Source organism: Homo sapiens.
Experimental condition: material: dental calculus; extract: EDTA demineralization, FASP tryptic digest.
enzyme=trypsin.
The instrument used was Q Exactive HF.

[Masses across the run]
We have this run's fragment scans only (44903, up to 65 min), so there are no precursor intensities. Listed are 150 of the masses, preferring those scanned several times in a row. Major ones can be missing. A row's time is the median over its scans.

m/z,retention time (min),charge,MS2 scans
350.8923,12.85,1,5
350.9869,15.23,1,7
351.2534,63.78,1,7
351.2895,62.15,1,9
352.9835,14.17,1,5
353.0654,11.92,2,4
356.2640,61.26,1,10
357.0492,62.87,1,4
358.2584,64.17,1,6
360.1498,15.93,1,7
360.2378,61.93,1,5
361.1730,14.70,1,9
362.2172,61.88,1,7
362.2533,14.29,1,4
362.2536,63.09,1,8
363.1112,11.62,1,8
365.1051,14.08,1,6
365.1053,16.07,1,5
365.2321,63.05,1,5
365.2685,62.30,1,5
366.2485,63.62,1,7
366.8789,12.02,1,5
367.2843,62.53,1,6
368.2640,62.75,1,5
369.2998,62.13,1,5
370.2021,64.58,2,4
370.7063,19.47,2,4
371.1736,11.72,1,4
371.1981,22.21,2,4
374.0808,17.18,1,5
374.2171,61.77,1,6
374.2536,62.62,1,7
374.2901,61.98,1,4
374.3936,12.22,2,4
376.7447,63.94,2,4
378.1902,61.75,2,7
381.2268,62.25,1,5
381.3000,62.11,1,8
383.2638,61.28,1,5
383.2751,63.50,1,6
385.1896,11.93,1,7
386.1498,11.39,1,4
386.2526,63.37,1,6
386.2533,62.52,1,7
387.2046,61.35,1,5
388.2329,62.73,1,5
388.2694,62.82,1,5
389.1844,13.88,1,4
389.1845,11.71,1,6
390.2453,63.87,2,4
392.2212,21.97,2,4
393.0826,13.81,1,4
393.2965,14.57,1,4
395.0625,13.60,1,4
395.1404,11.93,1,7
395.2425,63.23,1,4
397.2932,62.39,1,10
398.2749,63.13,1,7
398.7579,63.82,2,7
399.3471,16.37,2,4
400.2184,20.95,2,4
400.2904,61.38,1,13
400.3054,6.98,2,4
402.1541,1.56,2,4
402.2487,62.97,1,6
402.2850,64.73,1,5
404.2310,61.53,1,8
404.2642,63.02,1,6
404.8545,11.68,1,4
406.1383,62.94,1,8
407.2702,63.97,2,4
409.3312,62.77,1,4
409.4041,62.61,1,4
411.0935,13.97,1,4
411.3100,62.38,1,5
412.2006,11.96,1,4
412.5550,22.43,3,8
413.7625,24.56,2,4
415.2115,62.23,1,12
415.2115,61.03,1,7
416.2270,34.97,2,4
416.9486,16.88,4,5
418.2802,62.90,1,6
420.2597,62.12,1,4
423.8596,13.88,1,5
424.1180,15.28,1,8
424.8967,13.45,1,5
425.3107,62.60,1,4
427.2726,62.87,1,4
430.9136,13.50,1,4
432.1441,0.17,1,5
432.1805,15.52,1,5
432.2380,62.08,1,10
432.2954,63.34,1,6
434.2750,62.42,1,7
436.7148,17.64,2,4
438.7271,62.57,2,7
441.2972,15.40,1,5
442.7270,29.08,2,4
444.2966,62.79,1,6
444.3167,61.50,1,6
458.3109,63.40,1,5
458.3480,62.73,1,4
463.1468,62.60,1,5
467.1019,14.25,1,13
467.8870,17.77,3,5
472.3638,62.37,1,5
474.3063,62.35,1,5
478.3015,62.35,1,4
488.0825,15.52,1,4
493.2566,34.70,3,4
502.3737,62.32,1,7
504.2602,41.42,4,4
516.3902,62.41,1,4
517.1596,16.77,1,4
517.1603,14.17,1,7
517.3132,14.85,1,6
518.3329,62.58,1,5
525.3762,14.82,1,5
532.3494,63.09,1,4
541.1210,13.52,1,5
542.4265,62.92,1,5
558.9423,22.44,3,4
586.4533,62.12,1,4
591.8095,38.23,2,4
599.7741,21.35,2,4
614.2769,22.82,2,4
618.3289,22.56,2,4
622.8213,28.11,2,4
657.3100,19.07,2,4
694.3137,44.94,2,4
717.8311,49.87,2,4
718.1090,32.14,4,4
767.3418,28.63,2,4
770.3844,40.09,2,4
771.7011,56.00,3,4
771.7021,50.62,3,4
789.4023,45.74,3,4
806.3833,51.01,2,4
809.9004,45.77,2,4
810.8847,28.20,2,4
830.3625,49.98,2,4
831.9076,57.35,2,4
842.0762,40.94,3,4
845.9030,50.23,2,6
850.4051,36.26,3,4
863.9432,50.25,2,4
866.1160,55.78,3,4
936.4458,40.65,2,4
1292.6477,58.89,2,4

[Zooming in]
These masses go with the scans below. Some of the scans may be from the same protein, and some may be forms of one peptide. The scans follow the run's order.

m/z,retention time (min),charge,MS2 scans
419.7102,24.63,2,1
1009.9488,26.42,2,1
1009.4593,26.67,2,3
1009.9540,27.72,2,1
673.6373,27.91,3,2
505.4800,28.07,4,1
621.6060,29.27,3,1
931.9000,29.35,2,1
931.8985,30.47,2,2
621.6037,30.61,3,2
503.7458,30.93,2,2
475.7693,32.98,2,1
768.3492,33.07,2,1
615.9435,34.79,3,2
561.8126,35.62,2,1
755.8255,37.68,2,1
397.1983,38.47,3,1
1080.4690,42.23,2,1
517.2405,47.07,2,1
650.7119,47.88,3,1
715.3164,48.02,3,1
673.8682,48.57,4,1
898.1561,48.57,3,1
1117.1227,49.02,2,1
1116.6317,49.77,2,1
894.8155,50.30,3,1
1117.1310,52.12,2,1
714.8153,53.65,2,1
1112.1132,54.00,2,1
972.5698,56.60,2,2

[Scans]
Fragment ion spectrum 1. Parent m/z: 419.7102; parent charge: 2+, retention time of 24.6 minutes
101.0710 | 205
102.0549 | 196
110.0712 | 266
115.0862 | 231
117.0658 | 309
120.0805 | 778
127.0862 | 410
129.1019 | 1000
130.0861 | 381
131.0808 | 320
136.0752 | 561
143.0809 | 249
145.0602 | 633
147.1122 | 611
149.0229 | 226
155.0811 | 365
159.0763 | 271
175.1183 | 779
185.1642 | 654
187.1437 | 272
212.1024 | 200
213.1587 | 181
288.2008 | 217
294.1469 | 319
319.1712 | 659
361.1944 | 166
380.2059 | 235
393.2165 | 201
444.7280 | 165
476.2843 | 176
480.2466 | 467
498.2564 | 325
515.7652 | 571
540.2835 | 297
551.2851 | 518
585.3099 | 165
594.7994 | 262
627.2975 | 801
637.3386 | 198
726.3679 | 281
Leading candidate: SGGPFVM(ox)K
Reliability: almost certain
Peak labels:
129.10,y1-H2O
120.08,F immonium
319.17,y5^2+
145.06,b2
147.11,y1
130.09,y1-NH3
294.15,y2
117.07,a2
540.28,y4
393.22,y3
212.10,internal-GGP
637.34,y5
476.28,y4-CH4SO

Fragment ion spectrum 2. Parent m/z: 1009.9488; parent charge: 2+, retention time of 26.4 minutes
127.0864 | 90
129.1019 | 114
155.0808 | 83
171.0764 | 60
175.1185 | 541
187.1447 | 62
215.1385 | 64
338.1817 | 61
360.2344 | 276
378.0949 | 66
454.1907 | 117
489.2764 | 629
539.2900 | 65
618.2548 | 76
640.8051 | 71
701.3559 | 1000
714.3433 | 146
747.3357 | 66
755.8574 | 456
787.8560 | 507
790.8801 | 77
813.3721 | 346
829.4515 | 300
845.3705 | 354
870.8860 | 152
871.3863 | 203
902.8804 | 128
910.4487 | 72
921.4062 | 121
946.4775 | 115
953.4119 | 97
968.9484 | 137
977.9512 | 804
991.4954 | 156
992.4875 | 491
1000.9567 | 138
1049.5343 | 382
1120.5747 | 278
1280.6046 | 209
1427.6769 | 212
Leading candidate: ITDN(deam)M(ox)FC(cam)AGYKPDEGKR
Reliability: almost certain
Peak labels:
701.36,y6
977.95,precursor-CH4SO^2+
489.28,y4
175.12,y1
787.86,y13^2+
755.86,y13-CH4SO^2+
1049.53,y9
845.37,y14^2+
813.37,y14-CH4SO^2+
829.45,y7
1120.57,y10
360.23,y3
1427.68,y12
1280.60,y11
871.39,y15-CH4SO^2+ isotope
870.89,y15-CH4SO^2+
714.34,y12^2+
902.88,y15^2+
921.41,y16-CH4SO^2+
953.41,y16^2+
640.81,y11^2+
378.09,internal-DN(deam)M(ox)
215.14,b2
187.14,a2

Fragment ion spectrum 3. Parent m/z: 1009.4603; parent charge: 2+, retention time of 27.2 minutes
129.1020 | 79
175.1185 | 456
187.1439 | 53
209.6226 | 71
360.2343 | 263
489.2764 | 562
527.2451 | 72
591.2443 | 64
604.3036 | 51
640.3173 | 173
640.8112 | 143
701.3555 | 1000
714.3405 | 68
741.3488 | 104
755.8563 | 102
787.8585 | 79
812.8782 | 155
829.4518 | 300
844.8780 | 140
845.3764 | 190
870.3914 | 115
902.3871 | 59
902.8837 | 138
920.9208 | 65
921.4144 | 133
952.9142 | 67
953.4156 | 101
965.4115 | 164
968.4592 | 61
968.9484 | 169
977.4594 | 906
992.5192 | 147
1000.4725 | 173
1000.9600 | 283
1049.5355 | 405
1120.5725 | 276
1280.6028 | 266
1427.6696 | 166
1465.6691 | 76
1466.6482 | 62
Against scan 2, this peptide measures about 0.98 Da lighter. Recurring here: that scan's y7, y9, y10, y11, y11^2+, y12, y12^2+ and y13^2+. Shifted by that mass, divided by the ion's charge: scan 2's y14^2+ to 844.88, y15^2+ to 902.39, y16^2+ to 952.91.
Leading candidate: ITDNM(ox)FC(cam)AGYKPDEGKR
Reliability: almost certain
Peak labels:
701.36,y6
977.46,precursor-CH4SO^2+
489.28,y4
175.12,y1
1049.54,y9
829.45,y7
1120.57,y10
1280.60,y11
360.23,y3
845.38,y14^2+ isotope
1427.67,y12
812.88,y14-CH4SO^2+
992.52,y8
640.81,y11^2+
844.88,y14^2+
921.41,y16-CH4SO^2+ isotope
870.39,y15-CH4SO^2+
755.86,y13-CH4SO^2+
953.42,y16^2+ isotope
787.86,y13^2+
527.25,b5-CH4SO
714.34,y12^2+
952.91,y16^2+
920.92,y16-CH4SO^2+
591.24,b5
902.39,y15^2+
187.14,a2
604.30,y5

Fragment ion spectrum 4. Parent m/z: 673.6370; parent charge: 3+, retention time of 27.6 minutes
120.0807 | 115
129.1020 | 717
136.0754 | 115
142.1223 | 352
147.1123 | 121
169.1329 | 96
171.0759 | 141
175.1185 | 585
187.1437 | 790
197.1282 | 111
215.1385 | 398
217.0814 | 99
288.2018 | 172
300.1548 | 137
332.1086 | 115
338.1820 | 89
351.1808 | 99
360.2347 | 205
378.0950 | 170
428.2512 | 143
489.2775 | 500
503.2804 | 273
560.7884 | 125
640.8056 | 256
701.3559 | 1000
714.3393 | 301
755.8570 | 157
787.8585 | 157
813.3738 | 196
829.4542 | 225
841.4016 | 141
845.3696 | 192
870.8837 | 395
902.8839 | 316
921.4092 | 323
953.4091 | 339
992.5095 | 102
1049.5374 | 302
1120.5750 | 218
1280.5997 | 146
Same neutral mass as scan 2, in a different charge state. Recurring here: that scan's y10, y11, y11^2+, y12^2+, y13^2+, y14^2+, y15^2+ and y16^2+.
Leading candidate: ITDN(deam)M(ox)FC(cam)AGYKPDEGKR
Reliability: almost certain
Peak labels:
701.36,y6
187.14,a2
175.12,y1
489.28,y4
215.14,b2
870.88,y15-CH4SO^2+
953.41,y16^2+
921.41,y16-CH4SO^2+
902.88,y15^2+
1049.54,y9
714.34,y12^2+
640.81,y11^2+
829.45,y7
1120.58,y10
360.23,y3
813.37,y14-CH4SO^2+
845.37,y14^2+
378.10,internal-DN(deam)M(ox)
755.86,y13-CH4SO^2+
787.86,y13^2+
1280.60,y11
560.79,y10^2+
332.11,internal-TDN(deam)
136.08,Y immonium
120.08,F immonium
197.13,b2-H2O
992.51,y8
351.18,y6^2+
217.08,internal-TD

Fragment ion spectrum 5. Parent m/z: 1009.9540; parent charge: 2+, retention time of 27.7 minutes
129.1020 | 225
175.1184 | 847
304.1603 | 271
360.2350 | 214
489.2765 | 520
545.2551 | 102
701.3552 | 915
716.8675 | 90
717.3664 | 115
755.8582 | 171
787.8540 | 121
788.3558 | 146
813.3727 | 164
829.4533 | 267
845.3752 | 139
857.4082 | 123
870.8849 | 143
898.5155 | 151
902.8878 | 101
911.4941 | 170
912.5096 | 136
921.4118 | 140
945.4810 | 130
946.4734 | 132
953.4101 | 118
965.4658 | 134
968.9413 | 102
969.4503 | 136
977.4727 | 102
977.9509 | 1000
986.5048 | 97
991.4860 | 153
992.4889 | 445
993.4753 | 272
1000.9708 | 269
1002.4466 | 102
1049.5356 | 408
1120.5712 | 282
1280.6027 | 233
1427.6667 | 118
Same neutral mass as scan 4, in a different charge state and at about the same time. The peaks in common include scan 4's y7, y9, y10, y11, y13^2+, y14^2+, y15^2+ and y16^2+.
Leading candidate: ITDN(deam)M(ox)FC(cam)AGYKPDEGKR
Reliability: almost certain
Peak labels:
977.95,precursor-CH4SO^2+
701.36,y6
175.12,y1
489.28,y4
1049.54,y9
1120.57,y10
829.45,y7
1280.60,y11
360.24,y3
755.86,y13-CH4SO^2+
813.37,y14-CH4SO^2+
788.36,y13^2+ isotope
870.88,y15-CH4SO^2+
921.41,y16-CH4SO^2+
845.38,y14^2+
787.85,y13^2+
953.41,y16^2+
1427.67,y12
902.89,y15^2+

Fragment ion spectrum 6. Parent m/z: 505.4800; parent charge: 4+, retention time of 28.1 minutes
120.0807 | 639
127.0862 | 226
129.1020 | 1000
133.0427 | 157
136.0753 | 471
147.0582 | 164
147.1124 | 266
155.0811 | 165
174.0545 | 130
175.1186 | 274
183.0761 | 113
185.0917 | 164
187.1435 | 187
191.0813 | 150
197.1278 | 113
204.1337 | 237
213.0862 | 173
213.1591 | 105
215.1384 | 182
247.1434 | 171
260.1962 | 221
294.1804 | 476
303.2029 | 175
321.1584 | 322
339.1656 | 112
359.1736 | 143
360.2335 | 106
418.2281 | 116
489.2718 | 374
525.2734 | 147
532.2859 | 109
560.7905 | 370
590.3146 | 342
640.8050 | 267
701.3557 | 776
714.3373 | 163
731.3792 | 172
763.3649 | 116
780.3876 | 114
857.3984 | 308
Same neutral mass as scan 4, in a different charge state and at about the same time. Recurring here: that scan's b2, y1, y3, y4, y6, y10^2+, y11^2+ and y12^2+.
Leading candidate: ITDN(deam)M(ox)FC(cam)AGYKPDEGKR
Reliability: highly likely
Other candidates: ITDNM(ox)FC(cam)AGYKPDEGKR via the M+1 peak [less likely]
Peak labels (top candidate):
701.36,y6
120.08,F immonium
136.08,Y immonium
489.27,y4
560.79,y10^2+
175.12,y1
640.81,y11^2+
187.14,a2
215.14,b2
213.09,internal-PD
185.09,internal-PD-CO
714.34,y12^2+
133.04,C(cam) immonium
525.27,y9^2+
197.13,b2-H2O
360.23,y3

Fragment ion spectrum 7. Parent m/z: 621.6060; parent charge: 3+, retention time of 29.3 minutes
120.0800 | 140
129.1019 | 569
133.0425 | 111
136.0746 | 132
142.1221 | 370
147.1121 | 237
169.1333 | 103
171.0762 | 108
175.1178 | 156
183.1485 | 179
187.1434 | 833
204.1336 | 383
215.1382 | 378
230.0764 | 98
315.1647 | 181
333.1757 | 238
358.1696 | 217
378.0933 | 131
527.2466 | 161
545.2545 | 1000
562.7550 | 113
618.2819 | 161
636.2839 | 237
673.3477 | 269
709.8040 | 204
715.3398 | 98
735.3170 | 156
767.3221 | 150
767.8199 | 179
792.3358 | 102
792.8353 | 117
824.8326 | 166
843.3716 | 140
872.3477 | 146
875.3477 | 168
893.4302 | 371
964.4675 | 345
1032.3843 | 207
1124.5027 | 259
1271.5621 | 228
Relative to scan 2, this peptide measures about 156.09 Da lighter. Recurring here: scan 2's b2. Shifted by that mass, divided by the ion's charge: that scan's y9 to 893.43 (y8 here), y10 to 964.47 (y9 here), y11 to 1124.50 (y10 here), y11^2+ to 562.76 (y10^2+ here), y12 to 1271.56 (y11 here).
Leading candidate: ITDN(deam)M(ox)FC(cam)AGYKPDEGK
Reliability: almost certain
Peak labels:
545.25,y5
187.14,a2
129.10,y1-H2O
204.13,y2
215.14,b2
893.43,y8
964.47,y9
673.35,y6
1124.50,y10
333.18,y3
636.28,y11^2+
147.11,y1
1271.56,y11
709.80,y12^2+
315.16,y3-H2O
767.82,y13^2+ isotope
875.35,y15^2+
824.83,y14^2+
527.25,y5-H2O
735.32,y13-CH4SO^2+
767.32,y13^2+
120.08,F immonium
136.07,Y immonium
378.09,internal-DN(deam)M(ox)
792.84,y14-CH4SO^2+
562.76,y10^2+
133.04,C(cam) immonium

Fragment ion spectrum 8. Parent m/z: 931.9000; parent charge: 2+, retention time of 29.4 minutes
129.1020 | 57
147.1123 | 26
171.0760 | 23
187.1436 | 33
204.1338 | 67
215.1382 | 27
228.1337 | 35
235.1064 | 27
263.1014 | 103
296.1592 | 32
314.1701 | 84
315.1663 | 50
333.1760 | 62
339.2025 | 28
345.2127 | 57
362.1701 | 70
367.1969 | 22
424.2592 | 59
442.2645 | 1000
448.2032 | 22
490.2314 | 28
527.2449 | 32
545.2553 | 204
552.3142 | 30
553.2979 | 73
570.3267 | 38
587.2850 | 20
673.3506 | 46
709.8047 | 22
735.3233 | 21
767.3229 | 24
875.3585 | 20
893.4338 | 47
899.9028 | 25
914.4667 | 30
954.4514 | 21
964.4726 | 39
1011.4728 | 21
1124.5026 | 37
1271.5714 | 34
The same neutral mass as scan 7, at another charge and at about the same time. Shared peaks include scan 7's y6, y8, y9, y10, y11, y12^2+, y13^2+ and y15^2+.
Leading candidate: ITDN(deam)M(ox)FC(cam)AGYKPDEGK
Reliability: almost certain
Peak labels:
545.26,y5
204.13,y2
333.18,y3
129.10,y1-H2O
315.17,y3-H2O
893.43,y8
673.35,y6
964.47,y9
1124.50,y10
1271.57,y11
187.14,a2
527.24,y5-H2O
215.14,b2
147.11,y1
899.90,precursor-CH4SO^2+
767.32,y13^2+
709.80,y12^2+
448.20,y4
735.32,y13-CH4SO^2+
875.36,y15^2+

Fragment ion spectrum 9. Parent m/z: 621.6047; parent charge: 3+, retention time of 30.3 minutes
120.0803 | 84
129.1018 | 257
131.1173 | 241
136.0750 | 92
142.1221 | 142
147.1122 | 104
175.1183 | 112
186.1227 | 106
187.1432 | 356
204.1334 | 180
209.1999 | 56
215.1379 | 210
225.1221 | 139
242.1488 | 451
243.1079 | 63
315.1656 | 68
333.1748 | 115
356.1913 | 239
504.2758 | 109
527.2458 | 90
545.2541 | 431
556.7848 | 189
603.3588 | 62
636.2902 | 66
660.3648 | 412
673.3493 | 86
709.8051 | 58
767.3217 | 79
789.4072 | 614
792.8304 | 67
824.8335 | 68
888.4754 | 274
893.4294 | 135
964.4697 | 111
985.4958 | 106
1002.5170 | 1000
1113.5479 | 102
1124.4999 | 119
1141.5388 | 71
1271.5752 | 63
The same precursor as scan 7. Recurring here: that scan's y8, y9, y10, y11, y11^2+, y12^2+, y13^2+ and y14^2+.
Leading candidate: ITDN(deam)M(ox)FC(cam)AGYKPDEGK
Reliability: almost certain
Peak labels:
545.25,y5
187.14,a2
129.10,y1-H2O
215.14,b2
204.13,y2
893.43,y8
1124.50,y10
333.17,y3
964.47,y9
186.12,y2-H2O
147.11,y1
136.08,Y immonium
527.25,y5-H2O
673.35,y6
120.08,F immonium
767.32,y13^2+
824.83,y14^2+
315.17,y3-H2O
792.83,y14-CH4SO^2+
636.29,y11^2+
1271.58,y11
709.81,y12^2+

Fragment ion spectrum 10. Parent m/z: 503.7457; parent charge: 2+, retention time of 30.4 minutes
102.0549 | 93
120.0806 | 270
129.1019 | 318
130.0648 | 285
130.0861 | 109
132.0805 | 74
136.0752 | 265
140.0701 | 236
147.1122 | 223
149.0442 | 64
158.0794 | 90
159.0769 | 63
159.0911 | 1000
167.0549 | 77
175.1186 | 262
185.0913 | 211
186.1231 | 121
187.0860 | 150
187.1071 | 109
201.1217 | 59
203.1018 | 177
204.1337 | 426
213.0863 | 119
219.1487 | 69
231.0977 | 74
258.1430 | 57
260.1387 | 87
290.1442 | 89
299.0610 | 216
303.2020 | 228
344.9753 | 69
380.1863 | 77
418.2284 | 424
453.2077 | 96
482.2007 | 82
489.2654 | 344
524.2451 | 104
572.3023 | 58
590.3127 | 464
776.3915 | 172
Leading candidate: ETWTAN(deam)VGK
Reliability: almost certain
Peak labels:
159.09,W immonium
590.31,y6
204.13,y2
418.23,y4
489.27,y5
129.10,y1-H2O
303.20,y3
147.11,y1
203.10,a2
776.39,y7
186.12,y2-H2O
213.09,b2-H2O
130.09,y1-NH3
187.11,y2-NH3
102.05,a1
380.19,y7-NH3^2+
231.10,b2
572.30,y6-H2O

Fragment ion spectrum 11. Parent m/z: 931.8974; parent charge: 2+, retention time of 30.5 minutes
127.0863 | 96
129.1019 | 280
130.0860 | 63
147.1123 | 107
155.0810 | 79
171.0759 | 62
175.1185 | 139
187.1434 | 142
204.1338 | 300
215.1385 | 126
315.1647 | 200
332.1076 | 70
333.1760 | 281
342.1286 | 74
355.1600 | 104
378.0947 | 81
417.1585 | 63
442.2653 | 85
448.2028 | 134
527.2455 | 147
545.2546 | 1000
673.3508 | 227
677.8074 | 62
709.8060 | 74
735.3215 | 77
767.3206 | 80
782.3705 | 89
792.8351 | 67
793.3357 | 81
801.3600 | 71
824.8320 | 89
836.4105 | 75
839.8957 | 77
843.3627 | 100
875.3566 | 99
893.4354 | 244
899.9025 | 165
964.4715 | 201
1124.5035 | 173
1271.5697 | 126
Same precursor as scan 8. Recurring here: scan 8's y6, y8, y9, y10, y11, y12^2+, y13^2+ and y15^2+.
Leading candidate: ITDN(deam)M(ox)FC(cam)AGYKPDEGK
Reliability: almost certain
Peak labels:
545.25,y5
204.13,y2
333.18,y3
129.10,y1-H2O
893.44,y8
673.35,y6
964.47,y9
315.16,y3-H2O
1124.50,y10
899.90,precursor-CH4SO^2+
527.25,y5-H2O
187.14,a2
448.20,y4
215.14,b2
1271.57,y11
147.11,y1
843.36,y15-CH4SO^2+
875.36,y15^2+
824.83,y14^2+
793.34,y14-CH4SO^2+ isotope
378.09,internal-DN(deam)M(ox)
767.32,y13^2+
735.32,y13-CH4SO^2+
836.41,y7
342.13,internal-PDE
709.81,y12^2+
332.11,internal-TDN(deam)
792.84,y14-CH4SO^2+
130.09,y1-NH3
677.81,y12-CH4SO^2+

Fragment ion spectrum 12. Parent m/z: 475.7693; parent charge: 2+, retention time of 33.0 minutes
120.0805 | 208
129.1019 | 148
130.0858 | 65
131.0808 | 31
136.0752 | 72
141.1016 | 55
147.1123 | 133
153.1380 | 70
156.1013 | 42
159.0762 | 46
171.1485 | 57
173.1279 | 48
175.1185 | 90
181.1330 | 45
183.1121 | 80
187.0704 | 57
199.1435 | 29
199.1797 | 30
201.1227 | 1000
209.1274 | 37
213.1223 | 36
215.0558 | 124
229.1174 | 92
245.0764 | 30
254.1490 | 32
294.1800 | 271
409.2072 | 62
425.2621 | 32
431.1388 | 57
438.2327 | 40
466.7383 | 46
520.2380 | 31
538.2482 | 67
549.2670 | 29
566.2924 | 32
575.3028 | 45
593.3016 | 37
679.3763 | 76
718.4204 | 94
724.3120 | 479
Leading candidate: ASLLQAGYK
Reliability: highly likely
Peak labels:
129.10,y1-H2O
147.11,y1
679.38,y6
136.08,Y immonium
130.09,y1-NH3
159.08,b2
438.23,y4
566.29,y5
254.15,b3-H2O
131.08,a2
549.27,y5-NH3

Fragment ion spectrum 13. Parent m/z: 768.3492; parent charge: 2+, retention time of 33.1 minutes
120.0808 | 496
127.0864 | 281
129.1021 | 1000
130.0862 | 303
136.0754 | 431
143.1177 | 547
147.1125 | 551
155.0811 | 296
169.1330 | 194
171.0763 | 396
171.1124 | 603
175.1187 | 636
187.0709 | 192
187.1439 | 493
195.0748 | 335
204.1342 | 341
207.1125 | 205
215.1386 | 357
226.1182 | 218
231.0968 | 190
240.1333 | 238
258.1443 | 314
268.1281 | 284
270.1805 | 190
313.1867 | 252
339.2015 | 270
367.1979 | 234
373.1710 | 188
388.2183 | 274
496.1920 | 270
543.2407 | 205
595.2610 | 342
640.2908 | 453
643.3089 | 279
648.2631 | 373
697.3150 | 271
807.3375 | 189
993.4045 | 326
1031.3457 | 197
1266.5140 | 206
Leading candidate: GIVSWGEGC(cam)DRDGK
Reliability: highly likely
Peak labels:
129.10,y1-H2O
171.11,b2
147.11,y1
143.12,a2
204.13,y2
993.40,y9
130.09,y1-NH3
339.20,b4-H2O
1266.51,y11
270.18,b3
807.34,y7

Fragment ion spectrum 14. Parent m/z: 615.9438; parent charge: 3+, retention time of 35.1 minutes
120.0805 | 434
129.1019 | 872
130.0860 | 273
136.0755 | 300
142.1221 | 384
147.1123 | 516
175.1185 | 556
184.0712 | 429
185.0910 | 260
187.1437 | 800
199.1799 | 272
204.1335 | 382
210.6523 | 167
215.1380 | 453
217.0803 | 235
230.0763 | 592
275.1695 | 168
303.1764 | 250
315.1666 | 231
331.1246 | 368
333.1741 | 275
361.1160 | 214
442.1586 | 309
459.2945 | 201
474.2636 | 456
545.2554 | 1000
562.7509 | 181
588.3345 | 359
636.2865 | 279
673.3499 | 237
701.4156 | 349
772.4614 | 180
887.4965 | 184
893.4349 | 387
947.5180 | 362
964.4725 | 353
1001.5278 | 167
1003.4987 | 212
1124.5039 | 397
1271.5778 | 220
Compared with scan 11, this peptide measures about 16.97 Da lighter. Shared peaks include that scan's y2, y3, y5, y6, y8, y9, y10 and y11.
Leading candidate: ITDNMFC(cam)AGYKPDEGK
Reliability: almost certain
Peak labels:
545.26,y5
129.10,y1-H2O
187.14,a2
230.08,internal-DN
147.11,y1
215.14,b2
120.08,F immonium
1124.50,y10
893.43,y8
204.13,y2
331.12,internal-TDN
964.47,y9
136.08,Y immonium
636.29,y11^2+
333.17,y3
130.09,y1-NH3
673.35,y6
217.08,internal-TD
315.17,y3-H2O
1271.58,y11
361.12,internal-DNM
562.75,y10^2+

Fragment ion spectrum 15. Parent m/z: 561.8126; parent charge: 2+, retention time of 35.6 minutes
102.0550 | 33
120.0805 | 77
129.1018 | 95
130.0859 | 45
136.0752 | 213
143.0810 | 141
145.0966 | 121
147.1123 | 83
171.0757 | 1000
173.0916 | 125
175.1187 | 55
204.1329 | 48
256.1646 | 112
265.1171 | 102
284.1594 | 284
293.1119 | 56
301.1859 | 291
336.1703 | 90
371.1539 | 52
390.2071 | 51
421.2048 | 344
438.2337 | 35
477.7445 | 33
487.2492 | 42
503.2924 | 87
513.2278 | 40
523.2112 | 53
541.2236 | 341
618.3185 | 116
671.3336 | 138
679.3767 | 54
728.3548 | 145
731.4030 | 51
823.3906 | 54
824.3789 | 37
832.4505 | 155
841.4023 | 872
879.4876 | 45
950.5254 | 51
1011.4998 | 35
Against scan 12, this peptide measures about 172.09 Da heavier. The peaks in common include scan 12's y1, y4 and y6.
Leading candidate: TAASLLQAGYK
Reliability: almost certain
Peak labels:
421.20,y4-NH3
136.08,Y immonium
173.09,b2
145.10,a2
129.10,y1-H2O
147.11,y1
679.38,y6
950.53,y9
130.09,y1-NH3
879.49,y8
438.23,y4

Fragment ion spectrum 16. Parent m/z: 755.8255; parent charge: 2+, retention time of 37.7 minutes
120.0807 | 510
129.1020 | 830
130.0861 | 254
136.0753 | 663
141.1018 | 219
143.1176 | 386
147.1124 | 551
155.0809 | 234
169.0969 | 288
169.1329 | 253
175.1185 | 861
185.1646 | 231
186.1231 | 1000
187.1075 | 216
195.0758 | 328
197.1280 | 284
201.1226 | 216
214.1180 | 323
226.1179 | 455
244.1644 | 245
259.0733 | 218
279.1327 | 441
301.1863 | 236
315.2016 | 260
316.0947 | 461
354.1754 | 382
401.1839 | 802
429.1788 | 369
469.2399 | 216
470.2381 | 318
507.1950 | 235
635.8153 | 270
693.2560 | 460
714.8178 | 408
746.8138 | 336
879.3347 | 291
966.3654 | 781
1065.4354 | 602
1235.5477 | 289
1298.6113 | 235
Leading candidate: QM(ox)GIVSWGEGC(cam)DR
Reliability: almost certain
Peak labels:
175.12,y1
966.37,y8
1065.44,y9
316.09,b3-NH3
693.26,y6
429.18,b4-NH3
746.81,precursor-H2O^2+
879.33,y7
1235.55,y11
507.20,y4
259.07,b2-NH3

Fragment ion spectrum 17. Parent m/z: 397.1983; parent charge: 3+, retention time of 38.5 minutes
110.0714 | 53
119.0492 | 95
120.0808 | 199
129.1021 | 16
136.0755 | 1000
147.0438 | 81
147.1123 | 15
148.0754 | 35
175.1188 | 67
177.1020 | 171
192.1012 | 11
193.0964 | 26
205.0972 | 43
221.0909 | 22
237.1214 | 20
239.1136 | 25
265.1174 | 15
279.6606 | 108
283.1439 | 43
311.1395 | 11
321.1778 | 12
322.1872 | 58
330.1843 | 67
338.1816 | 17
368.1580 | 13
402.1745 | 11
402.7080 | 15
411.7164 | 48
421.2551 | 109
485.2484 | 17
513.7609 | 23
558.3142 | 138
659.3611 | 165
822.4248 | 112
Leading candidate: YGFYTHVFR
Reliability: almost certain
Peak labels:
136.08,Y immonium
120.08,F immonium
177.10,internal-GF-CO
659.36,y5
558.31,y4
822.42,y6
421.26,y3
279.66,y4^2+
330.18,y5^2+
175.12,y1
322.19,y2
110.07,H immonium
411.72,y6^2+
205.10,internal-GF
283.14,internal-FY-CO
193.10,a2
239.11,internal-TH
513.76,y8^2+
221.09,b2
237.12,internal-YT-CO
485.25,y7^2+
338.18,internal-THV
265.12,internal-YT
402.71,y6-H2O^2+
368.16,b3
321.18,y5-H2O^2+
402.17,internal-YTH
311.14,internal-FY

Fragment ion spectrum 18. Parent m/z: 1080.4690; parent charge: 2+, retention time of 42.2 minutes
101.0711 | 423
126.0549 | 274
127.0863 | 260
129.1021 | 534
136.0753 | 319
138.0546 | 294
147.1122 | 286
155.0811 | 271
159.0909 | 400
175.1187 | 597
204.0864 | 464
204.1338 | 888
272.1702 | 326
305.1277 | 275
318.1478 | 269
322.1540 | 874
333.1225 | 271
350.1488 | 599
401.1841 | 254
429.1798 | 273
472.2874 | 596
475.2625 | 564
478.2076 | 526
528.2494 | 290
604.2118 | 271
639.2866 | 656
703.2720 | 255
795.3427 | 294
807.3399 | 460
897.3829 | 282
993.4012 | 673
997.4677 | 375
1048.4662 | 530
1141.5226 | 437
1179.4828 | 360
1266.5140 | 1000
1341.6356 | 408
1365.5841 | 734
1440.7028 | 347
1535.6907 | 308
Relative to scan 13, the neutral mass is about 624.24 Da heavier. The peaks in common include that scan's y1, y2, y7, y9 and y11. Shifted by that mass: scan 13's b2 to 795.34 (b6 here).
Leading candidate: WYQM(ox)GIVSWGEGC(cam)DRDGK
Reliability: almost certain
Peak labels:
1266.51,y11
204.13,y2
322.15,a2
1365.58,y12
993.40,y9
350.15,b2
475.26,y4
129.10,y1-H2O
1048.47,precursor-CH4SO^2+
478.21,b3
807.34,y7
101.07,Q immonium
159.09,W immonium
1179.48,y10
136.08,Y immonium
1535.69,y14
795.34,b6
147.11,y1
897.38,y16-NH3^2+
333.12,internal-QM(ox)G
318.15,internal-M(ox)GI

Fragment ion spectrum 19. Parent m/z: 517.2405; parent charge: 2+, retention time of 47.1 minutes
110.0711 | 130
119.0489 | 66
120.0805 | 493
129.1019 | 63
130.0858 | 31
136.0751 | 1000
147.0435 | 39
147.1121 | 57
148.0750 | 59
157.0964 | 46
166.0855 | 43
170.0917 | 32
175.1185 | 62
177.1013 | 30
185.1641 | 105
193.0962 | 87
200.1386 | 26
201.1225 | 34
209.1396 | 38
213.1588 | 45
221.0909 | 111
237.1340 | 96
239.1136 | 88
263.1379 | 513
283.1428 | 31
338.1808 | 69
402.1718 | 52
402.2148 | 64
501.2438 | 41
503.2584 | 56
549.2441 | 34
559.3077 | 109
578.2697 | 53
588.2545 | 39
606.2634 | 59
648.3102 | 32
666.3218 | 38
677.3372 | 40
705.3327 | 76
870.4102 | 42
Against scan 17, the neutral mass is about 156.11 Da lighter. Shared peaks include scan 17's b2. Moved by the same mass: that scan's y2 to 166.09 (y1 here), y4 to 402.21 (y3 here), y5 to 503.26 (y4 here), y6 to 666.32 (y5 here).
Leading candidate: YGFYTHVF
Reliability: highly likely
Peak labels:
136.08,Y immonium
120.08,F immonium
110.07,H immonium
221.09,b2
237.13,internal-HV
239.11,internal-TH
193.10,a2
338.18,internal-THV
402.21,y3
148.08,y1-H2O
503.26,y4
166.09,y1
870.41,y7
501.24,internal-YTHV
209.14,internal-HV-CO
666.32,y5
549.24,internal-FYTH
648.31,y5-H2O

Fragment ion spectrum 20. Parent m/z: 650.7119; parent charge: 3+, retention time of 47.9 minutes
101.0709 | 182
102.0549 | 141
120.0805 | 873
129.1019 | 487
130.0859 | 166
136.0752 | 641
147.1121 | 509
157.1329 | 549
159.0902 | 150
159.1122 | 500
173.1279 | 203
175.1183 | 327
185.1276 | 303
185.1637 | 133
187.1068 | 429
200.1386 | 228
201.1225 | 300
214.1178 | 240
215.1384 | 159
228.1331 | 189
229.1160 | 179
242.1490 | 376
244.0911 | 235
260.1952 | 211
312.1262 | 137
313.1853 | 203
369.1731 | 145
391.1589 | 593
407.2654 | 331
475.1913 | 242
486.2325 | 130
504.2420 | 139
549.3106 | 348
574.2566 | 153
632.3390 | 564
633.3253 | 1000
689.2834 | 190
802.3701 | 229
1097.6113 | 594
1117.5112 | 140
Leading candidate: SVLQVVNLPIVERPVC(cam)K
Reliability: less likely
Other candidates: SVLQVVNLPLVERPVC(cam)K [less likely]
Peak labels (top candidate):
1097.61,y9
147.11,y1
159.11,a2
129.10,y1-H2O
187.11,b2
549.31,y9^2+
313.19,internal-VVN
101.07,Q immonium
130.09,y1-NH3
102.05,E immonium
486.23,y4-NH3

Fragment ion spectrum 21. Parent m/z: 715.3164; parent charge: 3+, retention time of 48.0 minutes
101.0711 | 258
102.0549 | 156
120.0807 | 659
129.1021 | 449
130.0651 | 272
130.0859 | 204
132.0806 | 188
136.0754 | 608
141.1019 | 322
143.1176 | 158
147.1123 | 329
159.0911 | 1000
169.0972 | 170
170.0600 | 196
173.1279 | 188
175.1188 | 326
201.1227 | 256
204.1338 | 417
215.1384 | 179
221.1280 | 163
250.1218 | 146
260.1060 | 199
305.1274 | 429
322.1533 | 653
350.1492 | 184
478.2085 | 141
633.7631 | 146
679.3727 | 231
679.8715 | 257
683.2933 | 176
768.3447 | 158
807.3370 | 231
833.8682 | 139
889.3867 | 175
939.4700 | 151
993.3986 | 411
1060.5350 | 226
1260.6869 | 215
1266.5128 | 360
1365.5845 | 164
Relative to scan 18, the neutral mass is about 16.00 Da lighter. Shared peaks include scan 18's b2, b3, y1, y2, y7, y9, y11 and y12.
Leading candidate: WYQMGIVSWGEGC(cam)DRDGK
Reliability: almost certain
Peak labels:
159.09,W immonium
322.15,a2
136.08,Y immonium
129.10,y1-H2O
204.13,y2
993.40,y9
1266.51,y11
147.11,y1
101.07,Q immonium
807.34,y7
130.09,y1-NH3
260.11,internal-QM
350.15,b2
683.29,y12^2+
889.39,y16-NH3^2+
1365.58,y12
768.34,y14^2+
102.05,E immonium
633.76,y11^2+
478.21,b3
833.87,y15^2+

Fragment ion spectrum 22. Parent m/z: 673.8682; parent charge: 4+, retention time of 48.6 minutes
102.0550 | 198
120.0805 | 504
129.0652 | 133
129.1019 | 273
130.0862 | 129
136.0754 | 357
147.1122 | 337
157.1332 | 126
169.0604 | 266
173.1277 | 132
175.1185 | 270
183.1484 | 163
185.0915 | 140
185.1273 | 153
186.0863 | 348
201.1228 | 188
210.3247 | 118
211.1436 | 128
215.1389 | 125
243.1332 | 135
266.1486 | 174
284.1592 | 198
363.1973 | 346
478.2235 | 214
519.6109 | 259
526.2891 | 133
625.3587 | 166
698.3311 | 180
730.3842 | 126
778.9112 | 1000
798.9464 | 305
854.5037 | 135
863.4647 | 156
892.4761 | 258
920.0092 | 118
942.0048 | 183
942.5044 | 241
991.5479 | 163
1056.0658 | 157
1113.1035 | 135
Leading candidate: GQPSVLQ(deam)VVNLPIVERPVC(cam)KDSTR
Reliability: more likely than not
Other candidates: GQPSVLQVVNLPIVERPVC(cam)KDSTR via the M+1 peak [less likely]
Peak labels (top candidate):
778.91,y13^2+
186.09,b2
363.20,y3
175.12,y1
169.06,b2-NH3
519.61,y13^3+
892.48,y15^2+
942.50,y16^2+ isotope
478.22,y4
102.06,E immonium
284.16,internal-PSV
942.00,y16^2+
266.15,internal-PSV-H2O
991.55,y17^2+
183.15,internal-LP-CO
1056.07,y18^2+
185.09,internal-PS
243.13,internal-LQ(deam)
526.29,internal-PSVLQ(deam)
211.14,internal-LP
730.38,y12^2+
215.14,internal-LQ(deam)-CO

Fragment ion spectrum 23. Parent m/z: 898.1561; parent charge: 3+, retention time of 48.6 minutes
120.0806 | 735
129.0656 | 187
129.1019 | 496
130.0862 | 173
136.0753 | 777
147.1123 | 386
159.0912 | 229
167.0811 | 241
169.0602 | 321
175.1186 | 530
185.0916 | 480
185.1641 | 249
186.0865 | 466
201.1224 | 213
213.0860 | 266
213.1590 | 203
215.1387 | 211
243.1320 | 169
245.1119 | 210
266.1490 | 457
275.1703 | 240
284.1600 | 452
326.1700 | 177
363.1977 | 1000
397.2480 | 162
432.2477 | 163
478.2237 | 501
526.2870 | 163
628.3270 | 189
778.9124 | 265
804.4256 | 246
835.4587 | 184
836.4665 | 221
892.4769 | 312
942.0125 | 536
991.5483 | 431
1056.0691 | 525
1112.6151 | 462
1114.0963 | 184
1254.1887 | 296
Leading candidate: GQPSVLQ(deam)VVNLPIVERPVC(cam)KDSTR
Reliability: highly likely
Peak labels:
363.20,y3
942.01,y16^2+
175.12,y1
1056.07,y18^2+
478.22,y4
185.09,internal-PS
186.09,b2
1112.62,y19^2+
266.15,internal-PSV-H2O
284.16,internal-PSV
991.55,y17^2+
169.06,b2-NH3
892.48,y15^2+
1254.19,y22^2+
778.91,y13^2+
185.16,internal-VL-CO
167.08,internal-PS-H2O
215.14,internal-LQ(deam)-CO
213.16,internal-VL
835.46,y14^2+
243.13,internal-LQ(deam)
526.29,internal-PSVLQ(deam)

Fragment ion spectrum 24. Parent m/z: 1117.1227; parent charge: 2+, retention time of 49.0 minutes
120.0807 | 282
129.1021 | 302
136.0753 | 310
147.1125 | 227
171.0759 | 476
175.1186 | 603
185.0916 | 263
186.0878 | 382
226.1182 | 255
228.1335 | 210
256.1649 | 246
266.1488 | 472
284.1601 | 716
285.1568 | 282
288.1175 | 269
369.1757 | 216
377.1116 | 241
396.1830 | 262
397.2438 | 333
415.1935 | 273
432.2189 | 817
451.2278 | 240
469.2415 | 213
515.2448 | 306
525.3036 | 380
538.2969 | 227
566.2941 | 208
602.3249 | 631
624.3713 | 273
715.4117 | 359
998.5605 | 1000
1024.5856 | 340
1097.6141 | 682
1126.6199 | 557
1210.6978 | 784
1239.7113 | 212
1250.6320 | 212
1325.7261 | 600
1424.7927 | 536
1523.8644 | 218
Leading candidate: GQPSVLQVVN(deam)LPIVERPVC(cam)K
Reliability: highly likely
Peak labels:
1210.70,y10
284.16,internal-PSV
1097.61,y9
1325.73,y11
1424.79,y12
266.15,internal-PSV-H2O
186.09,b2
525.30,internal-PSVLQ
1024.59,y18^2+
397.24,internal-PSVL
129.10,y1-H2O
624.37,internal-PSVLQV
451.23,b5-H2O
147.11,y1
1523.86,y13
469.24,b5

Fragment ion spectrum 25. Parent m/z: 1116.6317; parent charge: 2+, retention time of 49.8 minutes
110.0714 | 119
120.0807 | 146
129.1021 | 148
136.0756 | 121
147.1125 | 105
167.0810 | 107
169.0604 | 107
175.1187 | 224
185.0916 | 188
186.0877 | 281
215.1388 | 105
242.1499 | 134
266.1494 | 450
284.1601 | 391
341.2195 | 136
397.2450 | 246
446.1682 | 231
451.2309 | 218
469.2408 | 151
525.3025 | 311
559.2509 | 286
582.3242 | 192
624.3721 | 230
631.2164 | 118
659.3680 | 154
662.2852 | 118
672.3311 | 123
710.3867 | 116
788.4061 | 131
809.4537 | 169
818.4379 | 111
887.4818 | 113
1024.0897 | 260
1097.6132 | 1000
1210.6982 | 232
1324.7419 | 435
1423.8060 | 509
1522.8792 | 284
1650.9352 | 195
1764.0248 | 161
Against scan 24, the neutral mass is about 0.98 Da lighter. Shared peaks include that scan's b2, b5, y1, y9 and y10. Moved by the same mass, divided by the ion's charge: scan 24's y11 to 1324.74, y12 to 1423.81, y13 to 1522.88, y18^2+ to 1024.09.
Leading candidate: GQPSVLQVVNLPIVERPVC(cam)K
Reliability: almost certain
Peak labels:
1097.61,y9
1423.81,y12
266.15,internal-PSV-H2O
1324.74,y11
284.16,internal-PSV
525.30,internal-PSVLQ
1522.88,y13
186.09,b2
1024.09,y18^2+
397.25,internal-PSVL
1210.70,y10
624.37,internal-PSVLQV
451.23,b5-H2O
1650.94,y14
582.32,b6
185.09,internal-PS
809.45,b8
1764.02,y15
659.37,y5
469.24,b5
129.10,y1-H2O
341.22,internal-VLQ
242.15,internal-LQ
788.41,y6
710.39,b7
887.48,y7
169.06,b2-NH3
167.08,internal-PS-H2O
147.11,y1

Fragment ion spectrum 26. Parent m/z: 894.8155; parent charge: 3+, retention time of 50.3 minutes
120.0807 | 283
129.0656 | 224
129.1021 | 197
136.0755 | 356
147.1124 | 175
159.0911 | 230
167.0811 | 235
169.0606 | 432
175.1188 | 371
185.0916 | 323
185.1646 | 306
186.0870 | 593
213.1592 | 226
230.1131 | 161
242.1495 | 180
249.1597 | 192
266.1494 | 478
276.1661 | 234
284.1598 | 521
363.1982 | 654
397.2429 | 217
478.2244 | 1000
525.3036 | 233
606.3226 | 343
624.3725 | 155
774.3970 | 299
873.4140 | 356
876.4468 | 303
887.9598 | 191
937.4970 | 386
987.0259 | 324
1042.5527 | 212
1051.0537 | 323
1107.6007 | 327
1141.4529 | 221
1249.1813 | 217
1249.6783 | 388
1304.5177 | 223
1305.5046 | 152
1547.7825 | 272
Compared with scan 23, this peptide measures about 10.02 Da lighter. The peaks in common include that scan's b2, y1, y3 and y4. Moved by the same mass, divided by the ion's charge: scan 23's y18^2+ to 1051.05, y19^2+ to 1107.60, y22^2+ to 1249.18.
Leading candidate: GQPSVLQVVNLPIVERPVC(triox)KDSTR
Reliability: more likely than not
Peak labels:
478.22,y4
363.20,y3
186.09,b2
284.16,internal-PSV
266.15,internal-PSV-H2O
169.06,b2-NH3
1249.68,y22^2+ isotope
937.50,y16^2+
175.12,y1
606.32,y5
1107.60,y19^2+
987.03,y17^2+
1051.05,y18^2+
185.09,internal-PS
185.16,internal-VL-CO
774.40,y13^2+
1547.78,y13
167.08,internal-PS-H2O
276.17,y2
525.30,internal-PSVLQ
213.16,internal-VL
397.24,internal-PSVL
1249.18,y22^2+
1042.55,y18-NH3^2+
887.96,y15^2+
242.15,internal-LQ
624.37,internal-PSVLQV

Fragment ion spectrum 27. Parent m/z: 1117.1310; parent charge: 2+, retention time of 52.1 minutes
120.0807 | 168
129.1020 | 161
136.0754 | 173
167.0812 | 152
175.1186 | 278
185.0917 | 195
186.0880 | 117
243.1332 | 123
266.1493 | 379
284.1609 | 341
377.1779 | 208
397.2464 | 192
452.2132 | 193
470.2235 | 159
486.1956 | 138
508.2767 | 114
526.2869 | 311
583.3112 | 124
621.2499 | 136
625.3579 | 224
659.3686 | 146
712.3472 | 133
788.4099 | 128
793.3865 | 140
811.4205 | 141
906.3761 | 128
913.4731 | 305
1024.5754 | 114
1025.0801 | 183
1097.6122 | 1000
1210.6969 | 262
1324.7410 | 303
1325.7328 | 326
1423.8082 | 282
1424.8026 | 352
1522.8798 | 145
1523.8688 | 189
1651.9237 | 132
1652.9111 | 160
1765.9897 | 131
Leading candidate: unknown

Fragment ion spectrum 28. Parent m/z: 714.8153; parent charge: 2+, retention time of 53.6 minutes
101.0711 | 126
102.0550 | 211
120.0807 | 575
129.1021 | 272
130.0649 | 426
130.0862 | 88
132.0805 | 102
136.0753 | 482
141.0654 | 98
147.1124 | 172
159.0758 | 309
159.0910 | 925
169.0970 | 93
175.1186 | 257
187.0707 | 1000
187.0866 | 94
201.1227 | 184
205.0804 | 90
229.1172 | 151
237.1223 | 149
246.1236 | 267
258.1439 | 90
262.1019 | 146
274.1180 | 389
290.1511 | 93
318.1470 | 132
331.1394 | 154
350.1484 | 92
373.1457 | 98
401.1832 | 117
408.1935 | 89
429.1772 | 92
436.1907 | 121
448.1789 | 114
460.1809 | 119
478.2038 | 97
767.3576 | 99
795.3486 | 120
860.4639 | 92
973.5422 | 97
Compared with scan 18, the neutral mass is about 731.31 Da lighter. Shared peaks include scan 18's b2, b3 and b6. Shifted by that mass: that scan's y9 to 262.10 (y3 here), y10 to 448.18 (y4 here).
Leading candidate: WYQM(ox)GIVSWGEG
Reliability: almost certain
Peak labels:
187.07,y2-H2O
159.09,W immonium
136.08,Y immonium
102.06,E immonium
331.14,internal-SWG
262.10,y3
318.15,internal-M(ox)GI
101.07,Q immonium
795.35,b6
460.18,internal-SWGE
448.18,y4
373.15,internal-WGE
478.20,b3
350.15,b2
205.08,y2

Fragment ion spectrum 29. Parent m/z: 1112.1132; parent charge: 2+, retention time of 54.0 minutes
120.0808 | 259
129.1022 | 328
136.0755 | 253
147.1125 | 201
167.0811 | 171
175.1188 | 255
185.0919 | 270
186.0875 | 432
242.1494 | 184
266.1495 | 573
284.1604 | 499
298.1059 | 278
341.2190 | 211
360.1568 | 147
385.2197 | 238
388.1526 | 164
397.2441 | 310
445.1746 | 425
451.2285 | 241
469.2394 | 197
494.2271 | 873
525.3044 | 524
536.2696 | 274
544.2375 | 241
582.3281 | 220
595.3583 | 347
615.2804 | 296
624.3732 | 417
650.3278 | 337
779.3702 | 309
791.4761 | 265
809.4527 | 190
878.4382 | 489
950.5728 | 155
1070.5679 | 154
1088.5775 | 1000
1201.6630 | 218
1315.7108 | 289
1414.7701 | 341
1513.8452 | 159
Compared with scan 25, this peptide measures about 9.04 Da lighter. Recurring here: scan 25's b2, b5, b6, b8 and y1. Moved by the same mass: scan 25's y5 to 650.33, y6 to 779.37, y7 to 878.44, y9 to 1088.58, y10 to 1201.66.
Leading candidate: GQPSVLQVVNLPIVERPVC(triox)K
Reliability: highly likely
Peak labels:
1088.58,y9
494.23,y4
266.15,internal-PSV-H2O
525.30,internal-PSVLQ
284.16,internal-PSV
878.44,y7
186.09,b2
624.37,internal-PSVLQV
595.36,internal-PIVER
1414.77,y12
650.33,y5
129.10,y1-H2O
397.24,internal-PSVL
779.37,y6
1315.71,y11
298.11,y2
185.09,internal-PS
451.23,b5-H2O
385.22,internal-VER
582.33,b6
1201.66,y10
341.22,internal-VLQ
147.11,y1
469.24,b5
809.45,b8
242.15,internal-LQ
167.08,internal-PS-H2O
1513.85,y13
1070.57,y9-H2O

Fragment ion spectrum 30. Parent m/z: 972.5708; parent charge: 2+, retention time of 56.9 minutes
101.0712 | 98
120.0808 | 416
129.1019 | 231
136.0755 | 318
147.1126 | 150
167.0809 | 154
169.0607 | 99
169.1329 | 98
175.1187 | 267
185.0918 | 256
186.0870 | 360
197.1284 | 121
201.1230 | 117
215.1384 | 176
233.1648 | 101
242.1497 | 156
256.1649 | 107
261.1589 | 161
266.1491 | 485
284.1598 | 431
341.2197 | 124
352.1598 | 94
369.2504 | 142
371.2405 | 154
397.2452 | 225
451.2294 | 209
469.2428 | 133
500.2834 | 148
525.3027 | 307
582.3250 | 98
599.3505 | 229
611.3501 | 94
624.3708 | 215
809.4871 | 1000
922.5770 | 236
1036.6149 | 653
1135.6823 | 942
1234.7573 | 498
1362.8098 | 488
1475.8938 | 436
Compared with scan 25, this peptide measures about 288.12 Da lighter. The peaks in common include that scan's b2, b5 and b6. Shifted by that mass: that scan's y5 to 371.24 (y3 here), y6 to 500.28 (y4 here), y7 to 599.35 (y5 here), y9 to 809.49 (y7 here), y10 to 922.58 (y8 here).
Leading candidate: GQPSVLQVVNLPIVERPV
Reliability: almost certain
Peak labels:
809.49,y7
1135.68,y10
1036.61,y9
1234.76,y11
1362.81,y12
266.15,internal-PSV-H2O
1475.89,y13
284.16,internal-PSV
186.09,b2
525.30,internal-PSVLQ
185.09,internal-PS
922.58,y8
599.35,y5
397.25,internal-PSVL
624.37,internal-PSVLQV
451.23,b5-H2O
215.14,y2
242.15,internal-LQ
371.24,y3
167.08,internal-PS-H2O
500.28,y4
469.24,b5
341.22,internal-VLQ
197.13,y2-H2O
169.06,b2-NH3
582.33,b6
101.07,Q immonium
352.16,b4-H2O

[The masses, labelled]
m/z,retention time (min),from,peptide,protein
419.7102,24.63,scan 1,SGGPFVM(ox)K,F2
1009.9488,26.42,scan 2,ITDN(deam)M(ox)FC(cam)AGYKPDEGKR,F2
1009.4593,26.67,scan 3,ITDNM(ox)FC(cam)AGYKPDEGKR,F2
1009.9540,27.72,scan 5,ITDN(deam)M(ox)FC(cam)AGYKPDEGKR,F2
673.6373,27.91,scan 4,ITDN(deam)M(ox)FC(cam)AGYKPDEGKR,F2
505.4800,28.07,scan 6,ITDN(deam)M(ox)FC(cam)AGYKPDEGKR,F2
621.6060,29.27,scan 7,ITDN(deam)M(ox)FC(cam)AGYKPDEGK,F2
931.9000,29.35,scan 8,ITDN(deam)M(ox)FC(cam)AGYKPDEGK,F2
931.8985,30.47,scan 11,ITDN(deam)M(ox)FC(cam)AGYKPDEGK,F2
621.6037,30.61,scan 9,ITDN(deam)M(ox)FC(cam)AGYKPDEGK,F2
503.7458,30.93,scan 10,ETWTAN(deam)VGK,F2
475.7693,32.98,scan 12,ASLLQAGYK,F2
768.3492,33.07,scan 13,GIVSWGEGC(cam)DRDGK,F2
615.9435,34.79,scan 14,ITDNMFC(cam)AGYKPDEGK,F2
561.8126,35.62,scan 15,TAASLLQAGYK,F2
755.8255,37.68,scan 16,QM(ox)GIVSWGEGC(cam)DR,F2
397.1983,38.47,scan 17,YGFYTHVFR,F2
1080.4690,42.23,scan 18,WYQM(ox)GIVSWGEGC(cam)DRDGK,F2
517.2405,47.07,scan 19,YGFYTHVF,F2
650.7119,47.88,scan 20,SVLQVVNLPIVERPVC(cam)K (only a guess),"F2, if the peptide is right"
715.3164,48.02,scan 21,WYQMGIVSWGEGC(cam)DRDGK,F2
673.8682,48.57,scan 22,GQPSVLQ(deam)VVNLPIVERPVC(cam)KDSTR (uncertain),F2
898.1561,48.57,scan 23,GQPSVLQ(deam)VVNLPIVERPVC(cam)KDSTR,F2
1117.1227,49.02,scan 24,GQPSVLQVVN(deam)LPIVERPVC(cam)K,F2
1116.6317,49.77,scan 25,GQPSVLQVVNLPIVERPVC(cam)K,F2
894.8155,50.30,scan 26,GQPSVLQVVNLPIVERPVC(triox)KDSTR (uncertain),"F2, if the peptide is right"
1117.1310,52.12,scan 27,unlabelled,-
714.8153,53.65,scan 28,WYQM(ox)GIVSWGEG,F2
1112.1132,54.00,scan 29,GQPSVLQVVNLPIVERPVC(triox)K,F2
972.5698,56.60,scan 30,GQPSVLQVVNLPIVERPV,F2

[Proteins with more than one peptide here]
- Scans 1, 2, 3, 4, 5, 6, 7, 8, 9, 10, 11, 12, 13, 14, 15, 16, 17, 18, 19, 21, 22, 23, 24, 25, 28, 29 and 30: 15 peptides of Prothrombin (F2, P00734). These scans cover residues 488-498, 509-541, 544-560, 568-575 and 582-608 of its 622 residues. Scans 20 and 26 may belong here too.